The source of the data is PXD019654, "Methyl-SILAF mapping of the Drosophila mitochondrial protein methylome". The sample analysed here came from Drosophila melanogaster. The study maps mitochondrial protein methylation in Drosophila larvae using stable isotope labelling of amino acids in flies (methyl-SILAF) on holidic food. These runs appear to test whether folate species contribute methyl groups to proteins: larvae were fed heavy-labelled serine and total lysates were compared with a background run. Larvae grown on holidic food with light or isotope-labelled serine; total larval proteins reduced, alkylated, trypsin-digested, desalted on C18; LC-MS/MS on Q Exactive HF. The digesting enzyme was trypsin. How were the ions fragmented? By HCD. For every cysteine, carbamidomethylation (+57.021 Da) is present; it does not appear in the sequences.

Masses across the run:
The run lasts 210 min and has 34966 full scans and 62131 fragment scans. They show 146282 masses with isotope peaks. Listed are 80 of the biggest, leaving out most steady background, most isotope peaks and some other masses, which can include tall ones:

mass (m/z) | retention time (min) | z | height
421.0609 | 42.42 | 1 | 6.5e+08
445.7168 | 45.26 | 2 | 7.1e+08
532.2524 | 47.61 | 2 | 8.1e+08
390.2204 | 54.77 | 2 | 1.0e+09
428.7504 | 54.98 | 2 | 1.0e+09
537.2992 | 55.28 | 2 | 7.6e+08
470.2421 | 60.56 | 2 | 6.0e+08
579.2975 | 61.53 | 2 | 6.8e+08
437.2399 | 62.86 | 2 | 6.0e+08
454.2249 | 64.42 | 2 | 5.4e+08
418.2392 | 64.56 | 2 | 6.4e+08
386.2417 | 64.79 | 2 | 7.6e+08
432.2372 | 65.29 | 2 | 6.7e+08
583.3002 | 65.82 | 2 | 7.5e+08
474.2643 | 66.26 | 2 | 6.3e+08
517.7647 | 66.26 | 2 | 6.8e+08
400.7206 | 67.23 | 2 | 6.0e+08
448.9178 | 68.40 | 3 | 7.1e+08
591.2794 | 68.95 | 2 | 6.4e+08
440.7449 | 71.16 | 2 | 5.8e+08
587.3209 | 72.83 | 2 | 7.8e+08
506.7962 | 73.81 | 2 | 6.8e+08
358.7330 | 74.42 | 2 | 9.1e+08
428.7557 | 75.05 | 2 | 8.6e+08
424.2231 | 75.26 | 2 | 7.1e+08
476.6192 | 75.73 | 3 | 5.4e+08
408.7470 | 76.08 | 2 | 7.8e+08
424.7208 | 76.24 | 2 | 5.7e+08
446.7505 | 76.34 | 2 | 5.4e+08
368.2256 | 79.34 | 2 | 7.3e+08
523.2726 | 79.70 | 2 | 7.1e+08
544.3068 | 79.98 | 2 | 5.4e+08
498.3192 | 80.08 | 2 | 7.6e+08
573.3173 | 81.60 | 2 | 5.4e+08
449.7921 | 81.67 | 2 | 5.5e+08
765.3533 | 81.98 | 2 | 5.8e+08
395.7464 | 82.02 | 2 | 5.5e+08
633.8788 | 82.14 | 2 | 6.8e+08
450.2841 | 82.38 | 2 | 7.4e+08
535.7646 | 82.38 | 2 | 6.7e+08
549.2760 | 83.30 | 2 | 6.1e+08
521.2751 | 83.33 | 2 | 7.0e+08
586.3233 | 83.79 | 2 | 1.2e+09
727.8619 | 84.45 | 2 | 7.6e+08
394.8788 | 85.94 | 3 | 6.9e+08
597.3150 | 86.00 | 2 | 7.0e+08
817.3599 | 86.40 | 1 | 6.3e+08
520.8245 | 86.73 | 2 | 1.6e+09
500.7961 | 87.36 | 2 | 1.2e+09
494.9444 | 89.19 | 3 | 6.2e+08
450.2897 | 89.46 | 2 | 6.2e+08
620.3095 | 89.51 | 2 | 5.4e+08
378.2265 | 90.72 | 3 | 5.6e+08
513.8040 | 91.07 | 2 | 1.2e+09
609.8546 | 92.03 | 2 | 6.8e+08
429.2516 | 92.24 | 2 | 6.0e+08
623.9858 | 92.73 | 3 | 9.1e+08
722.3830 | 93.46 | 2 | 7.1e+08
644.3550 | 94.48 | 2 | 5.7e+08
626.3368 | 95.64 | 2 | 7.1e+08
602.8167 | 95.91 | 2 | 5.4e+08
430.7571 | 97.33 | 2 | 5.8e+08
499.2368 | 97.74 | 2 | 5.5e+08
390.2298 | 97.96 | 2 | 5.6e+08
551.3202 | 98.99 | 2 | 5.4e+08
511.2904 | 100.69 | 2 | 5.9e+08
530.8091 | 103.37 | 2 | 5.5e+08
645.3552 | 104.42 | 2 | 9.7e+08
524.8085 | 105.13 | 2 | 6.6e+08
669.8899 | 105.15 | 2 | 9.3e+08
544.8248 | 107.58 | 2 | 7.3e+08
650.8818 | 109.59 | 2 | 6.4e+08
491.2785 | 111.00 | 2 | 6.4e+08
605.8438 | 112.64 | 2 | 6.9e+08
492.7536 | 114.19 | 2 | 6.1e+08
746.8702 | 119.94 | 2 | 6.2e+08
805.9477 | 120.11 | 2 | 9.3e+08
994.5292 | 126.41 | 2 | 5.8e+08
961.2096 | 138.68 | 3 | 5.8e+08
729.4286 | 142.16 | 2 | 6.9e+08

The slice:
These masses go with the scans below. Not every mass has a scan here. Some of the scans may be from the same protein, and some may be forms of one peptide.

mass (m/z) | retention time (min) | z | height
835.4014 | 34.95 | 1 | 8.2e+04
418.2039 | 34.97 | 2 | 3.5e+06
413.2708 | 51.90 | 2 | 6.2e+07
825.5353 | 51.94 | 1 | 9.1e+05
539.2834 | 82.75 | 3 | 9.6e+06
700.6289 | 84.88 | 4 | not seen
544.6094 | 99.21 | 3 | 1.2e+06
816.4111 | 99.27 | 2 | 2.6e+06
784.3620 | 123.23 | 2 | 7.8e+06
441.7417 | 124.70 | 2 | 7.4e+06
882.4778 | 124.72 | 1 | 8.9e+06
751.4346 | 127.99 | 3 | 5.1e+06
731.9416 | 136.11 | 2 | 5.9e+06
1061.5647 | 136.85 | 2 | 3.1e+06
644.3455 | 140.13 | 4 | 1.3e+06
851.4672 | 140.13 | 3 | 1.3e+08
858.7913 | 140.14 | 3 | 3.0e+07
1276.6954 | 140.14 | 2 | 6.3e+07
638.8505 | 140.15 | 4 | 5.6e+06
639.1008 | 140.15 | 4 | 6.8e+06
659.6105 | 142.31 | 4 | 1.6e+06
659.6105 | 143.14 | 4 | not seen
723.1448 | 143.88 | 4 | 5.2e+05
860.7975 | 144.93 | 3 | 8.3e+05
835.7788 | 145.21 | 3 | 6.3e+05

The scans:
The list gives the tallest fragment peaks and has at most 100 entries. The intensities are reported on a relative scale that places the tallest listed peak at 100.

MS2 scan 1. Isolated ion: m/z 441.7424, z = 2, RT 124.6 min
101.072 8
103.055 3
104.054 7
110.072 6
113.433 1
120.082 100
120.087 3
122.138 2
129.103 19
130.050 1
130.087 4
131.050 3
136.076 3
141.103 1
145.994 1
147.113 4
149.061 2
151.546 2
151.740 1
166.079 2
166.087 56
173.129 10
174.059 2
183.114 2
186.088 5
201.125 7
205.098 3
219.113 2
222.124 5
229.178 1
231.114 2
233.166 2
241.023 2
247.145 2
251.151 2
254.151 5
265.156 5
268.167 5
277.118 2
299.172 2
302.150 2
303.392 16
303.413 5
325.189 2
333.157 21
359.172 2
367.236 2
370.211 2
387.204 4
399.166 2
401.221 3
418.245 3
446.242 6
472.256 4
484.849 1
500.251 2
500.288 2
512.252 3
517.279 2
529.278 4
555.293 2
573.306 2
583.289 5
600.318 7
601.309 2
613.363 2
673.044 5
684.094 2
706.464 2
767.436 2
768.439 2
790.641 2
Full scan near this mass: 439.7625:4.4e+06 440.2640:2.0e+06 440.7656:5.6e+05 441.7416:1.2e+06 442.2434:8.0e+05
Peak annotations: 101.072 (imm Q), 120.082 (imm F), 166.087 (y1), 173.129 (TV-CO internal), 183.114 (TV-H2O internal), 186.088 (GQ internal), 201.125 (TV internal), 205.098 (b2), 247.145 (y2-H2O), 265.156 (y2), 299.172 (GQL internal), 333.157 (b3), 370.211 (GQLA internal), 418.245 (a4), 446.242 (b4), 500.251 (b5-NH3), 517.279 (b5), 600.318 (b6-H2O)
Candidate: FGQLATVF
Reliability: very high, 99%
From: Acetyl-CoA acetyltransferase 1, isoform A (Acat1, Q9W3N9)

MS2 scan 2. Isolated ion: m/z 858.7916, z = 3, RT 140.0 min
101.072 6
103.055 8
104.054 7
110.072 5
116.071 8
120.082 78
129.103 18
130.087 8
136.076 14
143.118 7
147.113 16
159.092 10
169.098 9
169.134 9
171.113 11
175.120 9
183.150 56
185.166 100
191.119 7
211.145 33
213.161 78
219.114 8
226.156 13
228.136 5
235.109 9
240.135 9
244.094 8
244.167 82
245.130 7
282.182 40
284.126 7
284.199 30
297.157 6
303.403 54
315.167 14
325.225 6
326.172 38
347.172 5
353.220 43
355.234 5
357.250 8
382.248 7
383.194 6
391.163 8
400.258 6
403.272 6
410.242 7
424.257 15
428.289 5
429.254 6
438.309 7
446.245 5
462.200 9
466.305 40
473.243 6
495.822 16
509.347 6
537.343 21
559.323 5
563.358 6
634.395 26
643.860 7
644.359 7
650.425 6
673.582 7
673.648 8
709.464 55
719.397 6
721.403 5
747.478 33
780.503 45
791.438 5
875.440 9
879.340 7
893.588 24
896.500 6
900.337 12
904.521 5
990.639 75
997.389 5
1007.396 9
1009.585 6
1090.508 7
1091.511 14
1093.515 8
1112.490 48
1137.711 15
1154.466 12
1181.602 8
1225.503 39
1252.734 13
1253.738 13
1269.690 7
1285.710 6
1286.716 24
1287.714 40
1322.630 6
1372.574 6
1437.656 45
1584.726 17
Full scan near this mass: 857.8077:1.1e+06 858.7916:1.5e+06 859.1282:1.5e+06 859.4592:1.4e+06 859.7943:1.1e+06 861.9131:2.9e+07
Peak annotations: 101.072 (imm Q), 120.082 (imm F), 129.103 (y1-H2O), 130.087 (y1-NH3), 143.118 (VA-CO internal), 147.113 (y1), 169.098 (AP internal), 171.113 (VA internal), 183.150 (PI-CO internal), 185.166 (a2), 191.119 (AF-CO internal), 211.145 (PI internal), 213.161 (b2), 219.114 (AF internal), 226.156 (y2-H2O), 240.135 (APA internal), 244.167 (y2), 245.130 (FP internal), 282.182 (PIA internal), 284.199 (b3), 326.172 (DPI internal), 347.172 (AFQ internal), 353.220 (IAPA internal), 355.234 (y7^2), 357.250 (y3), 428.289 (y4), 429.254 (FPIA internal), 446.245 (VAFQ internal), 466.305 (PALAI internal), 473.243 (PIDF internal), 495.822 (y10^2), 559.323 (b5), 563.358 (PIAPAL internal), 709.464 (y7), 780.503 (y8), 893.588 (y9), 990.639 (y10), 1112.490 (b10), 1137.711 (y11), 1181.602 (y22^2), 1252.734 (y12), 1253.738 (y12 13C), 1322.630 (b12), 1437.656 (b13), 1584.726 (b14)
Candidate: IVAFQDAETDPIDFPIAPALAIPK with a sodium ion in place of a proton (+21.982 Da) (unlocalised)
Reliability: high, 90%
From: Acetyl-CoA acetyltransferase 1, isoform A (Acat1, Q9W3N9)

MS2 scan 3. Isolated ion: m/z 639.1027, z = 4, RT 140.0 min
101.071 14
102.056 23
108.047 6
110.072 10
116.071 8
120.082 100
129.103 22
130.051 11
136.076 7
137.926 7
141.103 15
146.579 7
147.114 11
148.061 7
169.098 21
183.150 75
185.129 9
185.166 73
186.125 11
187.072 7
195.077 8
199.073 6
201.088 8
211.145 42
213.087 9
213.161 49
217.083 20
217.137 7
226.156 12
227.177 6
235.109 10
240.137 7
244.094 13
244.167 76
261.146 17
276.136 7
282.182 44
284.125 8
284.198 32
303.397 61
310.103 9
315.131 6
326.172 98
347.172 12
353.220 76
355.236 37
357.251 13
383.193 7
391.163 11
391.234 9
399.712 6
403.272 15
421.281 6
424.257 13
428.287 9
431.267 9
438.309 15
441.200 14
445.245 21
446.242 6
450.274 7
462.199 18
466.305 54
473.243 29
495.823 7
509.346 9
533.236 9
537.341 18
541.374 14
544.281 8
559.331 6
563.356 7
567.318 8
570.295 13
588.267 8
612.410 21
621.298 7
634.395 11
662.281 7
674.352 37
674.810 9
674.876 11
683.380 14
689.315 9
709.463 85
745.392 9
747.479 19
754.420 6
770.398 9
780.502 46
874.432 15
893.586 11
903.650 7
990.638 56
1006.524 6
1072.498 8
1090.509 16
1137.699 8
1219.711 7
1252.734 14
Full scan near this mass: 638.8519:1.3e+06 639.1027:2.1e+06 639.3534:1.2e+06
Peak annotations: 101.071 (imm Q), 102.056 (imm E), 120.082 (imm F), 129.103 (y1-H2O), 147.114 (y1), 185.166 (a2), 213.161 (b2), 226.156 (y2-H2O), 240.137 (APA internal), 244.167 (y2), 282.182 (PIA internal), 284.198 (b3), 315.131 (QDA internal), 326.172 (DPI internal), 347.172 (AFQ internal), 353.220 (IAPA internal), 355.236 (y7^2), 357.251 (y3), 391.163 (FQD internal), 403.272 (a4), 428.287 (y4), 431.267 (b4), 441.200 (DPID internal), 446.242 (VAFQ internal), 450.274 (PIAPA internal), 462.199 (AFQD internal), 466.305 (PALAI internal), 473.243 (PIDF internal), 495.823 (y10^2), 541.374 (y5), 559.331 (b5), 563.356 (PIAPAL internal), 570.295 (PIDFP internal), 612.410 (y6), 674.352 (b6), 683.380 (PIDFPI internal), 709.463 (y7), 745.392 (b7), 780.502 (y8), 874.432 (b8), 893.586 (y9), 990.638 (y10), 1072.498 (b10-H2O), 1090.509 (b10), 1137.699 (y11), 1252.734 (y12)
Candidate: IVAFQDAETDPIDFPIAPALAIPK via the M+1 peak
Reliability: very high, 99%
From: Acetyl-CoA acetyltransferase 1, isoform A (Acat1, Q9W3N9)

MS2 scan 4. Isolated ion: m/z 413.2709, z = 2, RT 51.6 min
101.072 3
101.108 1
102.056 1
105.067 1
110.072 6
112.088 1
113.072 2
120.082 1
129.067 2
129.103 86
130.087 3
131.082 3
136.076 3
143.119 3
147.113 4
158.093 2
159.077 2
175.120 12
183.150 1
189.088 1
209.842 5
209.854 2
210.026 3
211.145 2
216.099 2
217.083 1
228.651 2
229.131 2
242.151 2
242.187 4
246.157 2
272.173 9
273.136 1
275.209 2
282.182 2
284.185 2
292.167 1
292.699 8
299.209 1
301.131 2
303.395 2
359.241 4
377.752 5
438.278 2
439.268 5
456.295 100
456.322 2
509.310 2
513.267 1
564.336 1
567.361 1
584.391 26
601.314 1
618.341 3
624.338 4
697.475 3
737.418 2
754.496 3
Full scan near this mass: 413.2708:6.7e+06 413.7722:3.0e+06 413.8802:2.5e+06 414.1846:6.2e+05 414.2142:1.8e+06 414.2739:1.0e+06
Peak annotations: 101.072 (a2), 101.108 (imm K), 112.088 (imm R-NH3), 129.067 (b2), 158.093 (y1-NH3), 175.120 (y1), 183.150 (PL-CO internal), 211.145 (PL internal), 228.651 (y4^2), 229.131 (y2-NH3), 242.151 (b3), 242.187 (IK internal), 246.157 (y2), 282.182 (b6-NH3^2), 284.185 (y5-NH3^2), 292.699 (y5^2), 299.209 (GIK internal), 359.241 (y3), 377.752 (y7^2), 439.268 (y4-NH3), 456.295 (y4), 567.361 (y5-NH3), 584.391 (y5), 697.475 (y6), 754.496 (y7)
Candidate: AGIKPLAR
Reliability: very high, 99%
From: Acetyl-CoA acetyltransferase 1, isoform A (Acat1, Q9W3N9)

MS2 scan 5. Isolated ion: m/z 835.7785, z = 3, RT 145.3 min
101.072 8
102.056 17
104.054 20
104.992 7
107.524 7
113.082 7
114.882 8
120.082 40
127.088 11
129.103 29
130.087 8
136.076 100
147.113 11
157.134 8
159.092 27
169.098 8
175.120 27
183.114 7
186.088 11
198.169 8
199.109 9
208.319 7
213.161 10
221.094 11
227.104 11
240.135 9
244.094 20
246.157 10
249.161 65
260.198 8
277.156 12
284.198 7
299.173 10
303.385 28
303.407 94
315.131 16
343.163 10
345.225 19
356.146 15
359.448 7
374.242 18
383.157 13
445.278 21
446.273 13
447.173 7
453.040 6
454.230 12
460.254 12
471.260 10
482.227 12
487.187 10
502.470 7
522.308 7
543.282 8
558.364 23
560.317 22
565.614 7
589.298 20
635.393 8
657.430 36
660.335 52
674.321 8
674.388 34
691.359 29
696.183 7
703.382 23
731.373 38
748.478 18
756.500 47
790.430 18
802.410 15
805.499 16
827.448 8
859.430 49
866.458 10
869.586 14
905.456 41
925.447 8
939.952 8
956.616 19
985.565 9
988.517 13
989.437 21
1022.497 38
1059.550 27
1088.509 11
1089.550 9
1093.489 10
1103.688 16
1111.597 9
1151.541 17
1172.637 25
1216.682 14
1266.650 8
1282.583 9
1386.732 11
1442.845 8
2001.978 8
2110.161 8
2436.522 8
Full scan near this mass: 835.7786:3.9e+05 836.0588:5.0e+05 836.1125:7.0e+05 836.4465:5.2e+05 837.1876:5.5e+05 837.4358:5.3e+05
Peak annotations: 102.056 (imm E), 104.054 (imm M), 120.082 (imm F), 129.103 (y1-H2O), 130.087 (y1-NH3), 147.113 (y1), 159.092 (imm W), 240.135 (b2-H2O), 260.198 (y2), 284.198 (VLA internal), 299.173 (LAN internal), 315.131 (NEA internal), 343.163 (EVN internal), 356.146 (b3-NH3), 374.242 (y3), 445.278 (y4), 447.173 (MWE internal), 454.230 (b4-H2O), 543.282 (b5), 558.364 (y5), 657.430 (y6), 674.321 (b6), 756.500 (y7), 869.586 (y8), 956.616 (y9), 989.437 (b8), 1088.509 (b9), 1103.688 (y10)
Candidate: KEDVAMWEVNEAFSLVVLANIK
Reliability: very high, 99%
From: Acetyl-CoA acetyltransferase 1, isoform A (Acat1, Q9W3N9)

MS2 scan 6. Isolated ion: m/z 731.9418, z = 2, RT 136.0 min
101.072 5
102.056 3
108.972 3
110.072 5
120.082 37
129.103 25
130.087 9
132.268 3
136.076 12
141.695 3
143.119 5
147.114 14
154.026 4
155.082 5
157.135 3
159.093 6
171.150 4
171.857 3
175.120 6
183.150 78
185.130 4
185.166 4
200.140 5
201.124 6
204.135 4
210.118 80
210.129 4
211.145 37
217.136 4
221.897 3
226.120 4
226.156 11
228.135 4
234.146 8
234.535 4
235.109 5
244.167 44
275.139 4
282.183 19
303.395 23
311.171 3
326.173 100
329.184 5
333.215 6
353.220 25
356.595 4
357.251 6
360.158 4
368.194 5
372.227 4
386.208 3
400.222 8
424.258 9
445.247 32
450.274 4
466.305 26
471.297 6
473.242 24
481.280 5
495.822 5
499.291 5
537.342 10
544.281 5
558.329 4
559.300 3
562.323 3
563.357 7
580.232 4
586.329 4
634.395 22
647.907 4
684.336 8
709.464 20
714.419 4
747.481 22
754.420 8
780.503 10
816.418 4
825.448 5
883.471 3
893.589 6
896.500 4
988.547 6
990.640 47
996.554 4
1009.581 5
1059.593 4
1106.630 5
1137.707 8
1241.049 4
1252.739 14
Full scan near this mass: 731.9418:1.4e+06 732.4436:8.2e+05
Compared with scan 2, this peptide measures about 1111.48 Da lighter. Recurring here: that scan's y3, y7, y8, y9, y10, y10^2, y11 and y12. Moved by the same mass: that scan's b12 to 211.145 (b2 here), b13 to 326.173 (b3 here), b14 to 473.242 (b4 here).
Peak annotations: 120.082 (imm F), 129.103 (y1-H2O), 130.087 (y1-NH3), 147.114 (y1), 157.135 (IA-CO internal), 183.150 (a2), 185.130 (IA internal), 211.145 (b2), 226.156 (y2-H2O), 244.167 (y2), 282.183 (PIA internal), 326.173 (b3), 353.220 (IAPA internal), 357.251 (y3), 360.158 (DFP internal), 445.247 (a4), 450.274 (PIAPA internal), 466.305 (PALAI internal), 473.242 (b4), 495.822 (y10^2), 563.357 (PIAPAL internal), 709.464 (y7), 754.420 (b7), 780.503 (y8), 893.589 (y9), 990.640 (y10), 1106.630 (b11), 1137.707 (y11), 1252.739 (y12)
Candidate: PIDFPIAPALAIPK
Reliability: very high, 99%
From: Acetyl-CoA acetyltransferase 1, isoform A (Acat1, Q9W3N9)

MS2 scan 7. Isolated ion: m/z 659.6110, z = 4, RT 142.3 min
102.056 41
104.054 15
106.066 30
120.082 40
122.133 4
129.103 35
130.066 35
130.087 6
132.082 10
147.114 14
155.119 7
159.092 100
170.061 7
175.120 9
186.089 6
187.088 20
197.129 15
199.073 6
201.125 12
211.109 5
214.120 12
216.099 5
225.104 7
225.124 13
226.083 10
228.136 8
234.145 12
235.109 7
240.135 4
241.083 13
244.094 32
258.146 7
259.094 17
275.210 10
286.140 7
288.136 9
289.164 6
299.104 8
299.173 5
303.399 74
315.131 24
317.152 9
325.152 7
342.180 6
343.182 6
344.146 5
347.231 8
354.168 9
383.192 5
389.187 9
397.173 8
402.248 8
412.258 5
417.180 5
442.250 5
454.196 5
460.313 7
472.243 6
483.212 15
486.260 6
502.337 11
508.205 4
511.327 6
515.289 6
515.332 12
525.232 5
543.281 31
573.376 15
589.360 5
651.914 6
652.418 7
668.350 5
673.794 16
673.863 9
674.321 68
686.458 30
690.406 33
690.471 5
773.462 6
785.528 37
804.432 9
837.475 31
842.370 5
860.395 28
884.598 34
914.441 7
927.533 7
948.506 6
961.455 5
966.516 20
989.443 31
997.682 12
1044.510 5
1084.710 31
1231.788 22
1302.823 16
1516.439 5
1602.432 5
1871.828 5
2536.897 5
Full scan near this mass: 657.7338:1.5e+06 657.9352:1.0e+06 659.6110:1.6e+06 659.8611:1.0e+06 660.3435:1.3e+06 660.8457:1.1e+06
Peak annotations: 102.056 (imm E), 104.054 (imm M), 120.082 (imm F), 129.103 (y1-H2O), 130.087 (y1-NH3), 147.114 (y1), 159.092 (imm W), 186.089 (AN internal), 187.088 (b3^2), 201.125 (SL internal), 214.120 (VN internal), 216.099 (NE-CO internal), 226.083 (NE-H2O internal), 228.136 (NI internal), 235.109 (FS internal), 240.135 (b2-H2O), 244.094 (NE internal), 258.146 (b2), 275.210 (y2), 286.140 (DVA internal), 299.173 (LAN internal), 315.131 (NEA internal), 344.146 (EDV internal), 412.258 (LANI internal), 417.180 (DVAM internal), 472.243 (b4), 502.337 (y4), 515.289 (a5), 543.281 (b5), 573.376 (y5), 651.914 (y12^2), 652.418 (y12^2 13C), 674.321 (b6), 686.458 (y6), 773.462 (y14^2), 785.528 (y7), 860.395 (b7), 884.598 (y8), 961.455 (a8), 989.443 (b8), 997.682 (y9), 1084.710 (y10), 1231.788 (y11), 1302.823 (y12)
Candidate: KEDVAMWEVNEAFSLVVLANIKK via the M+2 peak
Reliability: very high, 99%
From: Acetyl-CoA acetyltransferase 1, isoform A (Acat1, Q9W3N9)

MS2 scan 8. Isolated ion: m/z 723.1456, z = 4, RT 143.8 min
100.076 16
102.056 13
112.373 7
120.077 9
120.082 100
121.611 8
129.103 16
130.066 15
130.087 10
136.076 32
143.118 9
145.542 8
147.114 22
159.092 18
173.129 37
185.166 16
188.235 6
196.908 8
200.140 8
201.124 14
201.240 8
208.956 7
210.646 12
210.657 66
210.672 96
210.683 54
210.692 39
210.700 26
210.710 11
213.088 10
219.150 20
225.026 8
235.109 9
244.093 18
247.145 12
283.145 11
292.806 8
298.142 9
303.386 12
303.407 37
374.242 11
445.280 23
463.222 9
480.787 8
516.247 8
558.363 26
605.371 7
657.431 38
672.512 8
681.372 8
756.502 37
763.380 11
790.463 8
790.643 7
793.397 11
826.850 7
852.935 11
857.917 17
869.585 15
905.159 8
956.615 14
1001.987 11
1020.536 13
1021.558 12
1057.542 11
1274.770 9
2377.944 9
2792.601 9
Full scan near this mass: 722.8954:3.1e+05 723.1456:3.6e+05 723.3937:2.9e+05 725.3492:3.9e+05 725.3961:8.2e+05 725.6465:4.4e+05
Peak annotations: 102.056 (imm E), 120.082 (imm F), 129.103 (y1-H2O), 130.087 (y1-NH3), 147.114 (y1), 159.092 (imm W), 200.140 (a3), 374.242 (y3), 445.280 (y4), 558.363 (y5), 657.431 (y6), 756.502 (y7), 793.397 (b14^2), 857.917 (b15^2), 869.585 (y8), 956.615 (y9), 1057.542 (b10)
Candidate: AGVRKEDVAMWEVNEAFSLVVLANIK via the M+1 peak
Reliability: high, 90%
From: Acetyl-CoA acetyltransferase 1, isoform A (Acat1, Q9W3N9)

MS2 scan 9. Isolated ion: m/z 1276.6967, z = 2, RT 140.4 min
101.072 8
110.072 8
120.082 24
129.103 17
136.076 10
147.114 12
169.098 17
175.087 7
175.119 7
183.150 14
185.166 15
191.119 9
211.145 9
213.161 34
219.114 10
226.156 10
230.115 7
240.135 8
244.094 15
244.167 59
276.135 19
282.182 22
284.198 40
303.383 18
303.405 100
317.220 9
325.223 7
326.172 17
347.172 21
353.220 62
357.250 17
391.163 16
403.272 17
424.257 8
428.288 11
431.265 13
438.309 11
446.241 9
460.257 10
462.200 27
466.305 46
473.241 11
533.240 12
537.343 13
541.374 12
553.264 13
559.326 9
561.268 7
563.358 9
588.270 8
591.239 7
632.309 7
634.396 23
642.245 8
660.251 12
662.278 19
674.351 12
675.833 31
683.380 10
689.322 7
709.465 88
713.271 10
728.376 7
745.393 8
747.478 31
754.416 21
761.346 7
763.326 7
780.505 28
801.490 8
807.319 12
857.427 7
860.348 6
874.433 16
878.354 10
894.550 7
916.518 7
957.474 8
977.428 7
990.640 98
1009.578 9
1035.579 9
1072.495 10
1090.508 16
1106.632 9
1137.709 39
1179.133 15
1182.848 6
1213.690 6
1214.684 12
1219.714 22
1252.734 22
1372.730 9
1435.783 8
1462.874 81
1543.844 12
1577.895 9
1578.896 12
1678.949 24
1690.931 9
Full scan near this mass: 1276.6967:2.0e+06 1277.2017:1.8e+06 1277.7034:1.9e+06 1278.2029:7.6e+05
Compared with scan 2, this peptide measures about 21.97 Da lighter. The peaks in common include that scan's y2, y3, y4, y7, y8, y10, y11 and y12. Moved by the same mass: that scan's b10 to 1090.508.
Peak annotations: 101.072 (imm Q), 120.082 (imm F), 129.103 (y1-H2O), 147.114 (y1), 169.098 (AP internal), 183.150 (PI-CO internal), 185.166 (a2), 191.119 (AF-CO internal), 211.145 (PI internal), 213.161 (b2), 219.114 (AF internal), 226.156 (y2-H2O), 240.135 (APA internal), 244.094 (QD internal), 244.167 (y2), 276.135 (FQ internal), 282.182 (PIA internal), 284.198 (b3), 326.172 (DPI internal), 347.172 (AFQ internal), 353.220 (IAPA internal), 357.250 (y3), 391.163 (FQD internal), 403.272 (a4), 428.288 (y4), 431.265 (b4), 446.241 (VAFQ internal), 462.200 (AFQD internal), 466.305 (PALAI internal), 473.241 (PIDF internal), 541.374 (y5), 559.326 (b5), 563.358 (PIAPAL internal), 674.351 (b6), 683.380 (PIDFPI internal), 709.465 (y7), 745.393 (b7), 780.505 (y8), 874.433 (b8), 957.474 (b9-H2O), 990.640 (y10), 1072.495 (b10-H2O), 1090.508 (b10), 1137.709 (y11), 1252.734 (y12), 1462.874 (y14), 1577.895 (y15), 1578.896 (y15 13C), 1678.949 (y16)
Candidate: IVAFQDAETDPIDFPIAPALAIPK
Reliability: very high, 99%
From: Acetyl-CoA acetyltransferase 1, isoform A (Acat1, Q9W3N9)

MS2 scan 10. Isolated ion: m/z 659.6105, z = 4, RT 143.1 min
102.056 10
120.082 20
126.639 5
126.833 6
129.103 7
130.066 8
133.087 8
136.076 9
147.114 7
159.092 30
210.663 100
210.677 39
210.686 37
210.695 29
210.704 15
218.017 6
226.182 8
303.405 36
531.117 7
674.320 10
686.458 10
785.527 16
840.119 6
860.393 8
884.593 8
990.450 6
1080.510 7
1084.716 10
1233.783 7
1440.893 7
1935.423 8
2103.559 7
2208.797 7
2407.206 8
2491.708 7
Peak annotations: 102.056 (imm E), 120.082 (imm F), 129.103 (y1-H2O), 147.114 (y1), 159.092 (imm W), 674.320 (b6), 686.458 (y6), 785.527 (y7), 860.393 (b7), 884.593 (y8), 1084.716 (y10)
Candidate: KEDVAMWEVNEAFSLVVLANIKK via the M+2 peak
Reliability: high, 90%
From: Acetyl-CoA acetyltransferase 1, isoform A (Acat1, Q9W3N9)

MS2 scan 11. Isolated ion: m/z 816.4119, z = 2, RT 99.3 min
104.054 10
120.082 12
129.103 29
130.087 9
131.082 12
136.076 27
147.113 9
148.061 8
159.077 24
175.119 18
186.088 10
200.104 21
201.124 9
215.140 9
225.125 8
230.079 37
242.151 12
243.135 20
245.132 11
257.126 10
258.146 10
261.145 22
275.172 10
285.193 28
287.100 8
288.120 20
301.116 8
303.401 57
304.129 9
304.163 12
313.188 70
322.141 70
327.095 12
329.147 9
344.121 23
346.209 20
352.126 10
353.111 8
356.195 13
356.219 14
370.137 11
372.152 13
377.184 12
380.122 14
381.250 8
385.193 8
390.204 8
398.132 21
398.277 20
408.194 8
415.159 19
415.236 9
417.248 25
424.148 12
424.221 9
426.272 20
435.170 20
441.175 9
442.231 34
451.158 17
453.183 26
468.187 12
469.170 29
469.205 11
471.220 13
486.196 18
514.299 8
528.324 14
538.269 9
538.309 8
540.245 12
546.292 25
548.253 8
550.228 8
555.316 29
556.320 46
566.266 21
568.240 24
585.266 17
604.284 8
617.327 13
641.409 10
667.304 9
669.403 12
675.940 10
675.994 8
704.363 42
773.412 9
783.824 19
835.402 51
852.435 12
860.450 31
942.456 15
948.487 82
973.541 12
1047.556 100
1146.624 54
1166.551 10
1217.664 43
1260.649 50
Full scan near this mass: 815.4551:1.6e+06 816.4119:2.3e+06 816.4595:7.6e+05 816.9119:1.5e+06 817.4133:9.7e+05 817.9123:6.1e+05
Peak annotations: 104.054 (imm M), 129.103 (y1-H2O), 130.087 (y1-NH3), 147.113 (y1), 186.088 (GGA internal), 200.104 (GAA internal), 230.079 (b2), 242.151 (AAV internal), 257.126 (GGAA internal), 258.146 (y2-NH3), 275.172 (y2), 287.100 (b3), 288.120 (SAE internal), 301.116 (DGGA internal), 327.095 (b4-NH3), 344.121 (b4), 346.209 (y3), 398.132 (b5-NH3), 415.159 (b5), 417.248 (y4), 468.187 (b6-H2O), 469.170 (b6-NH3), 486.196 (b6), 546.292 (y5), 568.240 (b7-NH3), 585.266 (b7), 617.327 (y6), 667.304 (b8-NH3), 704.363 (y7), 835.402 (y8), 948.487 (y9), 1047.556 (y10), 1146.624 (y11), 1217.664 (y12)
Candidate: NDGGAAVVLMSAEAAQK
Reliability: very high, 99%
From: Acetyl-CoA acetyltransferase 1, isoform A (Acat1, Q9W3N9)

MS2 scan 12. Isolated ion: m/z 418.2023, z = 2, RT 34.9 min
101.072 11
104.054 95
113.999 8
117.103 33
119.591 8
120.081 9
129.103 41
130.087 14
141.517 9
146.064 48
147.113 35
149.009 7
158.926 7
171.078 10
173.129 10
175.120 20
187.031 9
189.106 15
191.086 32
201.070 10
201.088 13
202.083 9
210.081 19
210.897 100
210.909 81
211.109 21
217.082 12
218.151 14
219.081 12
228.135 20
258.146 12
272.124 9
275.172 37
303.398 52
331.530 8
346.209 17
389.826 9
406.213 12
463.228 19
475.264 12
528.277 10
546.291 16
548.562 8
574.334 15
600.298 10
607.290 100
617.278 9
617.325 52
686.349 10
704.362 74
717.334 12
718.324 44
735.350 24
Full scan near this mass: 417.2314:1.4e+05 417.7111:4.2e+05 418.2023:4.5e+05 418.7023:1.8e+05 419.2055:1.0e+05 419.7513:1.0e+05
Relative to scan 11, this peptide measures about 796.42 Da lighter. Shared peaks include that scan's y1, y2, y3, y5, y6 and y7.
Peak annotations: 101.072 (imm Q), 104.054 (imm M), 129.103 (y1-H2O), 130.087 (y1-NH3), 147.113 (y1), 191.086 (a2), 201.070 (b2-H2O), 219.081 (b2), 258.146 (y2-NH3), 272.124 (AEA internal), 275.172 (y2), 346.209 (y3), 528.277 (y5-H2O), 546.291 (y5), 600.298 (y6-NH3), 617.325 (y6), 686.349 (y7-H2O), 704.362 (y7)
Candidate: MSAEAAQK
Reliability: very high, 99%
From: Acetyl-CoA acetyltransferase 1, isoform A (Acat1, Q9W3N9)

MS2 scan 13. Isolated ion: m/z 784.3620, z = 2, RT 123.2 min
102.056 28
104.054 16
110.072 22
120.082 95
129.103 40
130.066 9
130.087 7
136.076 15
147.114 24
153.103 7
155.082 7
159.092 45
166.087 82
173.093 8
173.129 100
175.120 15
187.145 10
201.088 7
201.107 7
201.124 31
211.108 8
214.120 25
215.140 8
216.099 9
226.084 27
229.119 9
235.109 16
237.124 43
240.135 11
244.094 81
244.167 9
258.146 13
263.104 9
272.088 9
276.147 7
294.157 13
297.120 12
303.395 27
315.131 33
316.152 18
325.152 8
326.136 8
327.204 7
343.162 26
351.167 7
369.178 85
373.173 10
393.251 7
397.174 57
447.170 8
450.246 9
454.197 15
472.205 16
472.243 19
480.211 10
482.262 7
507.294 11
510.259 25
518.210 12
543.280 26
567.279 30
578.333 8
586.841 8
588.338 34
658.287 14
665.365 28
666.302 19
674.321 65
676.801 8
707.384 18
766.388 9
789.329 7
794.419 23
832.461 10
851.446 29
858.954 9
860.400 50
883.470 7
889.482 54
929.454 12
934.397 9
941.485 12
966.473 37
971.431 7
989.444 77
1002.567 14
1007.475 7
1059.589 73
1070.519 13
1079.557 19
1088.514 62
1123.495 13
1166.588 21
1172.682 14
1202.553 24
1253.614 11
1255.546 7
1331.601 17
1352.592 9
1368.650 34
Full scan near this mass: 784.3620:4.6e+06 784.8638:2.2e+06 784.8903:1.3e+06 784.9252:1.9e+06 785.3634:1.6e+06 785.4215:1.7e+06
Compared with scan 5, this peptide measures about 937.60 Da lighter. Shared peaks include scan 5's b5, b6, b8 and b9. Moved by the same mass: that scan's y10 to 166.087 (y1 here).
Peak annotations: 102.056 (imm E), 104.054 (imm M), 120.082 (imm F), 159.092 (imm W), 166.087 (y1), 237.124 (y2), 240.135 (b2-H2O), 258.146 (b2), 297.120 (NEA-H2O internal), 315.131 (NEA internal), 325.152 (EVN-H2O internal), 343.162 (EVN internal), 373.173 (b3), 447.170 (MWE internal), 472.205 (EVNE internal), 472.243 (b4), 480.211 (y4), 518.210 (AMWE internal), 543.280 (b5), 666.302 (b11^2), 674.321 (b6), 860.400 (b7), 971.431 (b8-H2O), 989.444 (b8), 1088.514 (b9), 1202.553 (b10), 1331.601 (b11)
Candidate: KEDVAMWEVNEAF
Reliability: very high, 99%
From: Acetyl-CoA acetyltransferase 1, isoform A (Acat1, Q9W3N9)

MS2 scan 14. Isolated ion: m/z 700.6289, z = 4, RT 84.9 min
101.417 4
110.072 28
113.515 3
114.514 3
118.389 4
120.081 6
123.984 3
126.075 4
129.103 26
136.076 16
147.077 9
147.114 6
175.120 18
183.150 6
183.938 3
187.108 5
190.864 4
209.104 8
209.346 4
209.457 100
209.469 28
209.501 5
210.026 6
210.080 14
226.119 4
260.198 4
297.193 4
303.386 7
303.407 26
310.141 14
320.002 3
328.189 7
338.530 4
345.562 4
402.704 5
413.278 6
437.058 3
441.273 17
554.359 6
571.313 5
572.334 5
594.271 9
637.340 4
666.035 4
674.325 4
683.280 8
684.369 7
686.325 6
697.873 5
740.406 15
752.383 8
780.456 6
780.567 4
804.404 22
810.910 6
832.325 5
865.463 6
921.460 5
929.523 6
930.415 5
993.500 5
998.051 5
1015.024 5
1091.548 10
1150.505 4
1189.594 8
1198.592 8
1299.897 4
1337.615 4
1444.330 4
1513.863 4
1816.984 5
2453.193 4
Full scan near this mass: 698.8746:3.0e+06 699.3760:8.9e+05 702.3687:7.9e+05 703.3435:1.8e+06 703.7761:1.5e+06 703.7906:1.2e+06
Peak annotations: 110.072 (imm H), 175.120 (y1), 402.704 (y8^2), 571.313 (b5), 594.271 (y6), 740.406 (y8-CH4SO), 804.404 (y8), 929.523 (b19^2), 998.051 (b20^2), 1198.592 (y12)
Candidate: KLDVDPAKVNVHGGAVSIGHPIGM[Oxidation]SGAR via the M+1 peak
Reliability: low, 60%
From: Acetyl-CoA acetyltransferase 1, isoform A (Acat1, Q9W3N9), if the peptide is right

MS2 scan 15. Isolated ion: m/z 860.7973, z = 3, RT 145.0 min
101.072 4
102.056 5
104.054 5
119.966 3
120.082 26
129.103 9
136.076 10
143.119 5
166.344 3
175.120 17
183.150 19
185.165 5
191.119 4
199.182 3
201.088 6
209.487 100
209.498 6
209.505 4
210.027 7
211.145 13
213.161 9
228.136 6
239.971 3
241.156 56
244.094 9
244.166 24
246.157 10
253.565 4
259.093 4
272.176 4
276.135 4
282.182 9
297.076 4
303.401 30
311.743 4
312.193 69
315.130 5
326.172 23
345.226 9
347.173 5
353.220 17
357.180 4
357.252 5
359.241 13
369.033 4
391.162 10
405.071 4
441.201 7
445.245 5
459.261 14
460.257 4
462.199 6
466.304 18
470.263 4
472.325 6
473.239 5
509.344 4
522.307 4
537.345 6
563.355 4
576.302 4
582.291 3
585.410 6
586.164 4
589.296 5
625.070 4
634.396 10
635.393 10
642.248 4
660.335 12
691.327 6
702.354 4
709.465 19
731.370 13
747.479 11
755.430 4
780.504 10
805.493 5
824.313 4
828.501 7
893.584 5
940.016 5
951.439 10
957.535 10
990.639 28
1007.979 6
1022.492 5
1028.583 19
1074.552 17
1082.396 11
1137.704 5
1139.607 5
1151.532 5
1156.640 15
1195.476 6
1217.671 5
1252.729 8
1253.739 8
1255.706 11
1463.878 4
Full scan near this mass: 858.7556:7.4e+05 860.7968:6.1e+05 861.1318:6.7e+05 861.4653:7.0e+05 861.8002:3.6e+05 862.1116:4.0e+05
Compared with scan 9, this peptide measures about 27.99 Da heavier. The peaks in common include scan 9's y2, y3, y7, y8, y10, y11 and y12. Moved by the same mass: scan 9's b2 to 241.156, b3 to 312.193, b4 to 459.261, b6 to 702.354.
Peak annotations: 101.072 (imm Q), 102.056 (imm E), 120.082 (imm F), 129.103 (y1-H2O), 213.161 (a2), 241.156 (b2), 244.166 (y2), 282.182 (PIA internal), 312.193 (b3), 315.130 (QDA internal), 326.172 (DPI internal), 347.173 (AFQ internal), 353.220 (IAPA internal), 357.252 (y3), 391.162 (FQD internal), 441.201 (DPID internal), 459.261 (b4), 462.199 (AFQD internal), 466.304 (PALAI internal), 473.239 (PIDF internal), 563.355 (PIAPAL internal), 702.354 (b6), 709.465 (y7), 780.504 (y8), 893.584 (y9), 940.016 (y18^2), 990.639 (y10), 1137.704 (y11), 1252.729 (y12), 1253.739 (y12 13C)
Candidate: [Formyl]-IVAFQDAETDPIDFPIAPALAIPK
Reliability: high, 90%
From: Acetyl-CoA acetyltransferase 1, isoform A (Acat1, Q9W3N9)

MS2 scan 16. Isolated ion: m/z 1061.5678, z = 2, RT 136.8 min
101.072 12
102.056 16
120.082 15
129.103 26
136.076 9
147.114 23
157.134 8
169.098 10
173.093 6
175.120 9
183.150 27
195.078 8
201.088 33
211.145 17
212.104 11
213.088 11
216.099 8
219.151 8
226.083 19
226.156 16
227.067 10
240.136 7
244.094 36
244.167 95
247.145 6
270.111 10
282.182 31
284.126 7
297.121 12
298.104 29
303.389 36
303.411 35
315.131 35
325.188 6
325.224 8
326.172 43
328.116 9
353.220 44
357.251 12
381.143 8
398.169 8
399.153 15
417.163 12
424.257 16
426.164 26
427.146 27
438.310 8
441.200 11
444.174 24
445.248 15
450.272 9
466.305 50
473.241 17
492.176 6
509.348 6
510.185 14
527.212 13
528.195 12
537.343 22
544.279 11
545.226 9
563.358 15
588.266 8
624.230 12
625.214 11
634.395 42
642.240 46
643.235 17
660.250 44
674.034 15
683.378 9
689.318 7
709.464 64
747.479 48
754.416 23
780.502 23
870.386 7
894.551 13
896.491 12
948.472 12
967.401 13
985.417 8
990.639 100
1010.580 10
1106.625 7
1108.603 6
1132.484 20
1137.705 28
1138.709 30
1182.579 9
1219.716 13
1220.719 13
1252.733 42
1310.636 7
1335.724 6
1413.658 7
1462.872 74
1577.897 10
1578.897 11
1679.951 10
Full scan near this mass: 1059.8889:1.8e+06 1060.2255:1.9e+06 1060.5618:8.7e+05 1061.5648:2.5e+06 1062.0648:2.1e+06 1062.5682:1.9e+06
Relative to scan 9, the neutral mass is about 430.26 Da lighter. Recurring here: scan 9's y3, y7, y8, y10, y11, y12, y14 and y15. Moved by the same mass: that scan's b6 to 244.094 (b2 here), b7 to 315.131 (b3 here), b8 to 444.174 (b4 here), b10 to 660.250 (b6 here).
Peak annotations: 101.072 (a1), 102.056 (imm E), 120.082 (imm F), 129.103 (y1-H2O), 147.114 (y1), 169.098 (AP internal), 173.093 (AE-CO internal), 183.150 (PI-CO internal), 201.088 (AE internal), 211.145 (PI internal), 213.088 (DP internal), 216.099 (a2), 226.083 (b2-H2O), 226.156 (y2-H2O), 227.067 (b2-NH3), 240.136 (APA internal), 244.094 (b2), 244.167 (y2), 282.182 (PIA internal), 297.121 (b3-H2O), 298.104 (b3-NH3), 315.131 (b3), 326.172 (DPI internal), 353.220 (IAPA internal), 357.251 (y3), 417.163 (DAET internal), 426.164 (b4-H2O), 427.146 (b4-NH3), 441.200 (DPID internal), 444.174 (b4), 450.272 (PIAPA internal), 466.305 (PALAI internal), 473.241 (PIDF internal), 527.212 (b5-H2O), 528.195 (b5-NH3), 545.226 (b5), 563.358 (PIAPAL internal), 642.240 (b6-H2O), 660.250 (b6), 683.378 (PIDFPI internal), 709.464 (y7), 780.502 (y8), 870.386 (b8), 967.401 (b9-H2O), 985.417 (b9), 990.639 (y10), 1132.484 (b10), 1137.705 (y11), 1138.709 (y11 13C), 1252.733 (y12), 1413.658 (b13), 1462.872 (y14), 1577.897 (y15), 1578.897 (y15 13C)
Candidate: QDAETDPIDFPIAPALAIPK
Reliability: very high, 99%
From: Acetyl-CoA acetyltransferase 1, isoform A (Acat1, Q9W3N9)

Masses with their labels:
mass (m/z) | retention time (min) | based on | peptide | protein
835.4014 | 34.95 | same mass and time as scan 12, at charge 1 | MSAEAAQK | Acat1
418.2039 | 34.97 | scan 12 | MSAEAAQK | Acat1
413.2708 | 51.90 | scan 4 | AGIKPLAR | Acat1
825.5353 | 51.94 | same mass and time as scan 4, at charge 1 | AGIKPLAR | Acat1
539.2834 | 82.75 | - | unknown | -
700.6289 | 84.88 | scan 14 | KLDVDPAKVNVHGGAVSIGHPIGM[Oxidation]SGAR via the M+1 peak (uncertain) | Acat1, if the peptide is right
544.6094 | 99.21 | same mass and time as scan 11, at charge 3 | NDGGAAVVLMSAEAAQK | Acat1
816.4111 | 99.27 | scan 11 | NDGGAAVVLMSAEAAQK | Acat1
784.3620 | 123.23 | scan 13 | KEDVAMWEVNEAF | Acat1
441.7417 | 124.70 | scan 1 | FGQLATVF | Acat1
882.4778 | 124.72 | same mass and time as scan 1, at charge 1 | FGQLATVF | Acat1
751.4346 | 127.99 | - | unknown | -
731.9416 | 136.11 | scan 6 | PIDFPIAPALAIPK | Acat1
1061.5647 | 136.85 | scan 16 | QDAETDPIDFPIAPALAIPK | Acat1
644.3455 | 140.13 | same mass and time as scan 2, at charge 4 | IVAFQDAETDPIDFPIAPALAIPK with a sodium ion in place of a proton (+21.982 Da) (unlocalised) | Acat1
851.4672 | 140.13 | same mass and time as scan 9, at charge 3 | IVAFQDAETDPIDFPIAPALAIPK | Acat1
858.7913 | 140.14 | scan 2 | IVAFQDAETDPIDFPIAPALAIPK, carrying a sodium ion in place of a proton (+21.982 Da) at an undetermined site | Acat1
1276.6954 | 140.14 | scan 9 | IVAFQDAETDPIDFPIAPALAIPK | Acat1
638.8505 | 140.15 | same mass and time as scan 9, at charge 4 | IVAFQDAETDPIDFPIAPALAIPK | Acat1
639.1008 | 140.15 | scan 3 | IVAFQDAETDPIDFPIAPALAIPK via the M+1 peak | Acat1
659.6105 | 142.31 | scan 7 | KEDVAMWEVNEAFSLVVLANIKK via the M+2 peak | Acat1
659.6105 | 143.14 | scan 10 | KEDVAMWEVNEAFSLVVLANIKK via the M+2 peak | Acat1
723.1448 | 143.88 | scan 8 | AGVRKEDVAMWEVNEAFSLVVLANIK via the M+1 peak | Acat1
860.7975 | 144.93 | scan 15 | [Formyl]-IVAFQDAETDPIDFPIAPALAIPK | Acat1
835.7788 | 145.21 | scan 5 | KEDVAMWEVNEAFSLVVLANIK | Acat1

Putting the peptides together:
- Scans 1, 2, 3, 4, 5, 6, 7, 8, 9, 10, 11, 12, 13, 15 and 16: 11 peptides of Acetyl-CoA acetyltransferase 1, isoform A (Acat1, Q9W3N9). These scans cover residues 247-254, 270-318 and 323-349 of its 410 residues. Scan 14 may belong here too.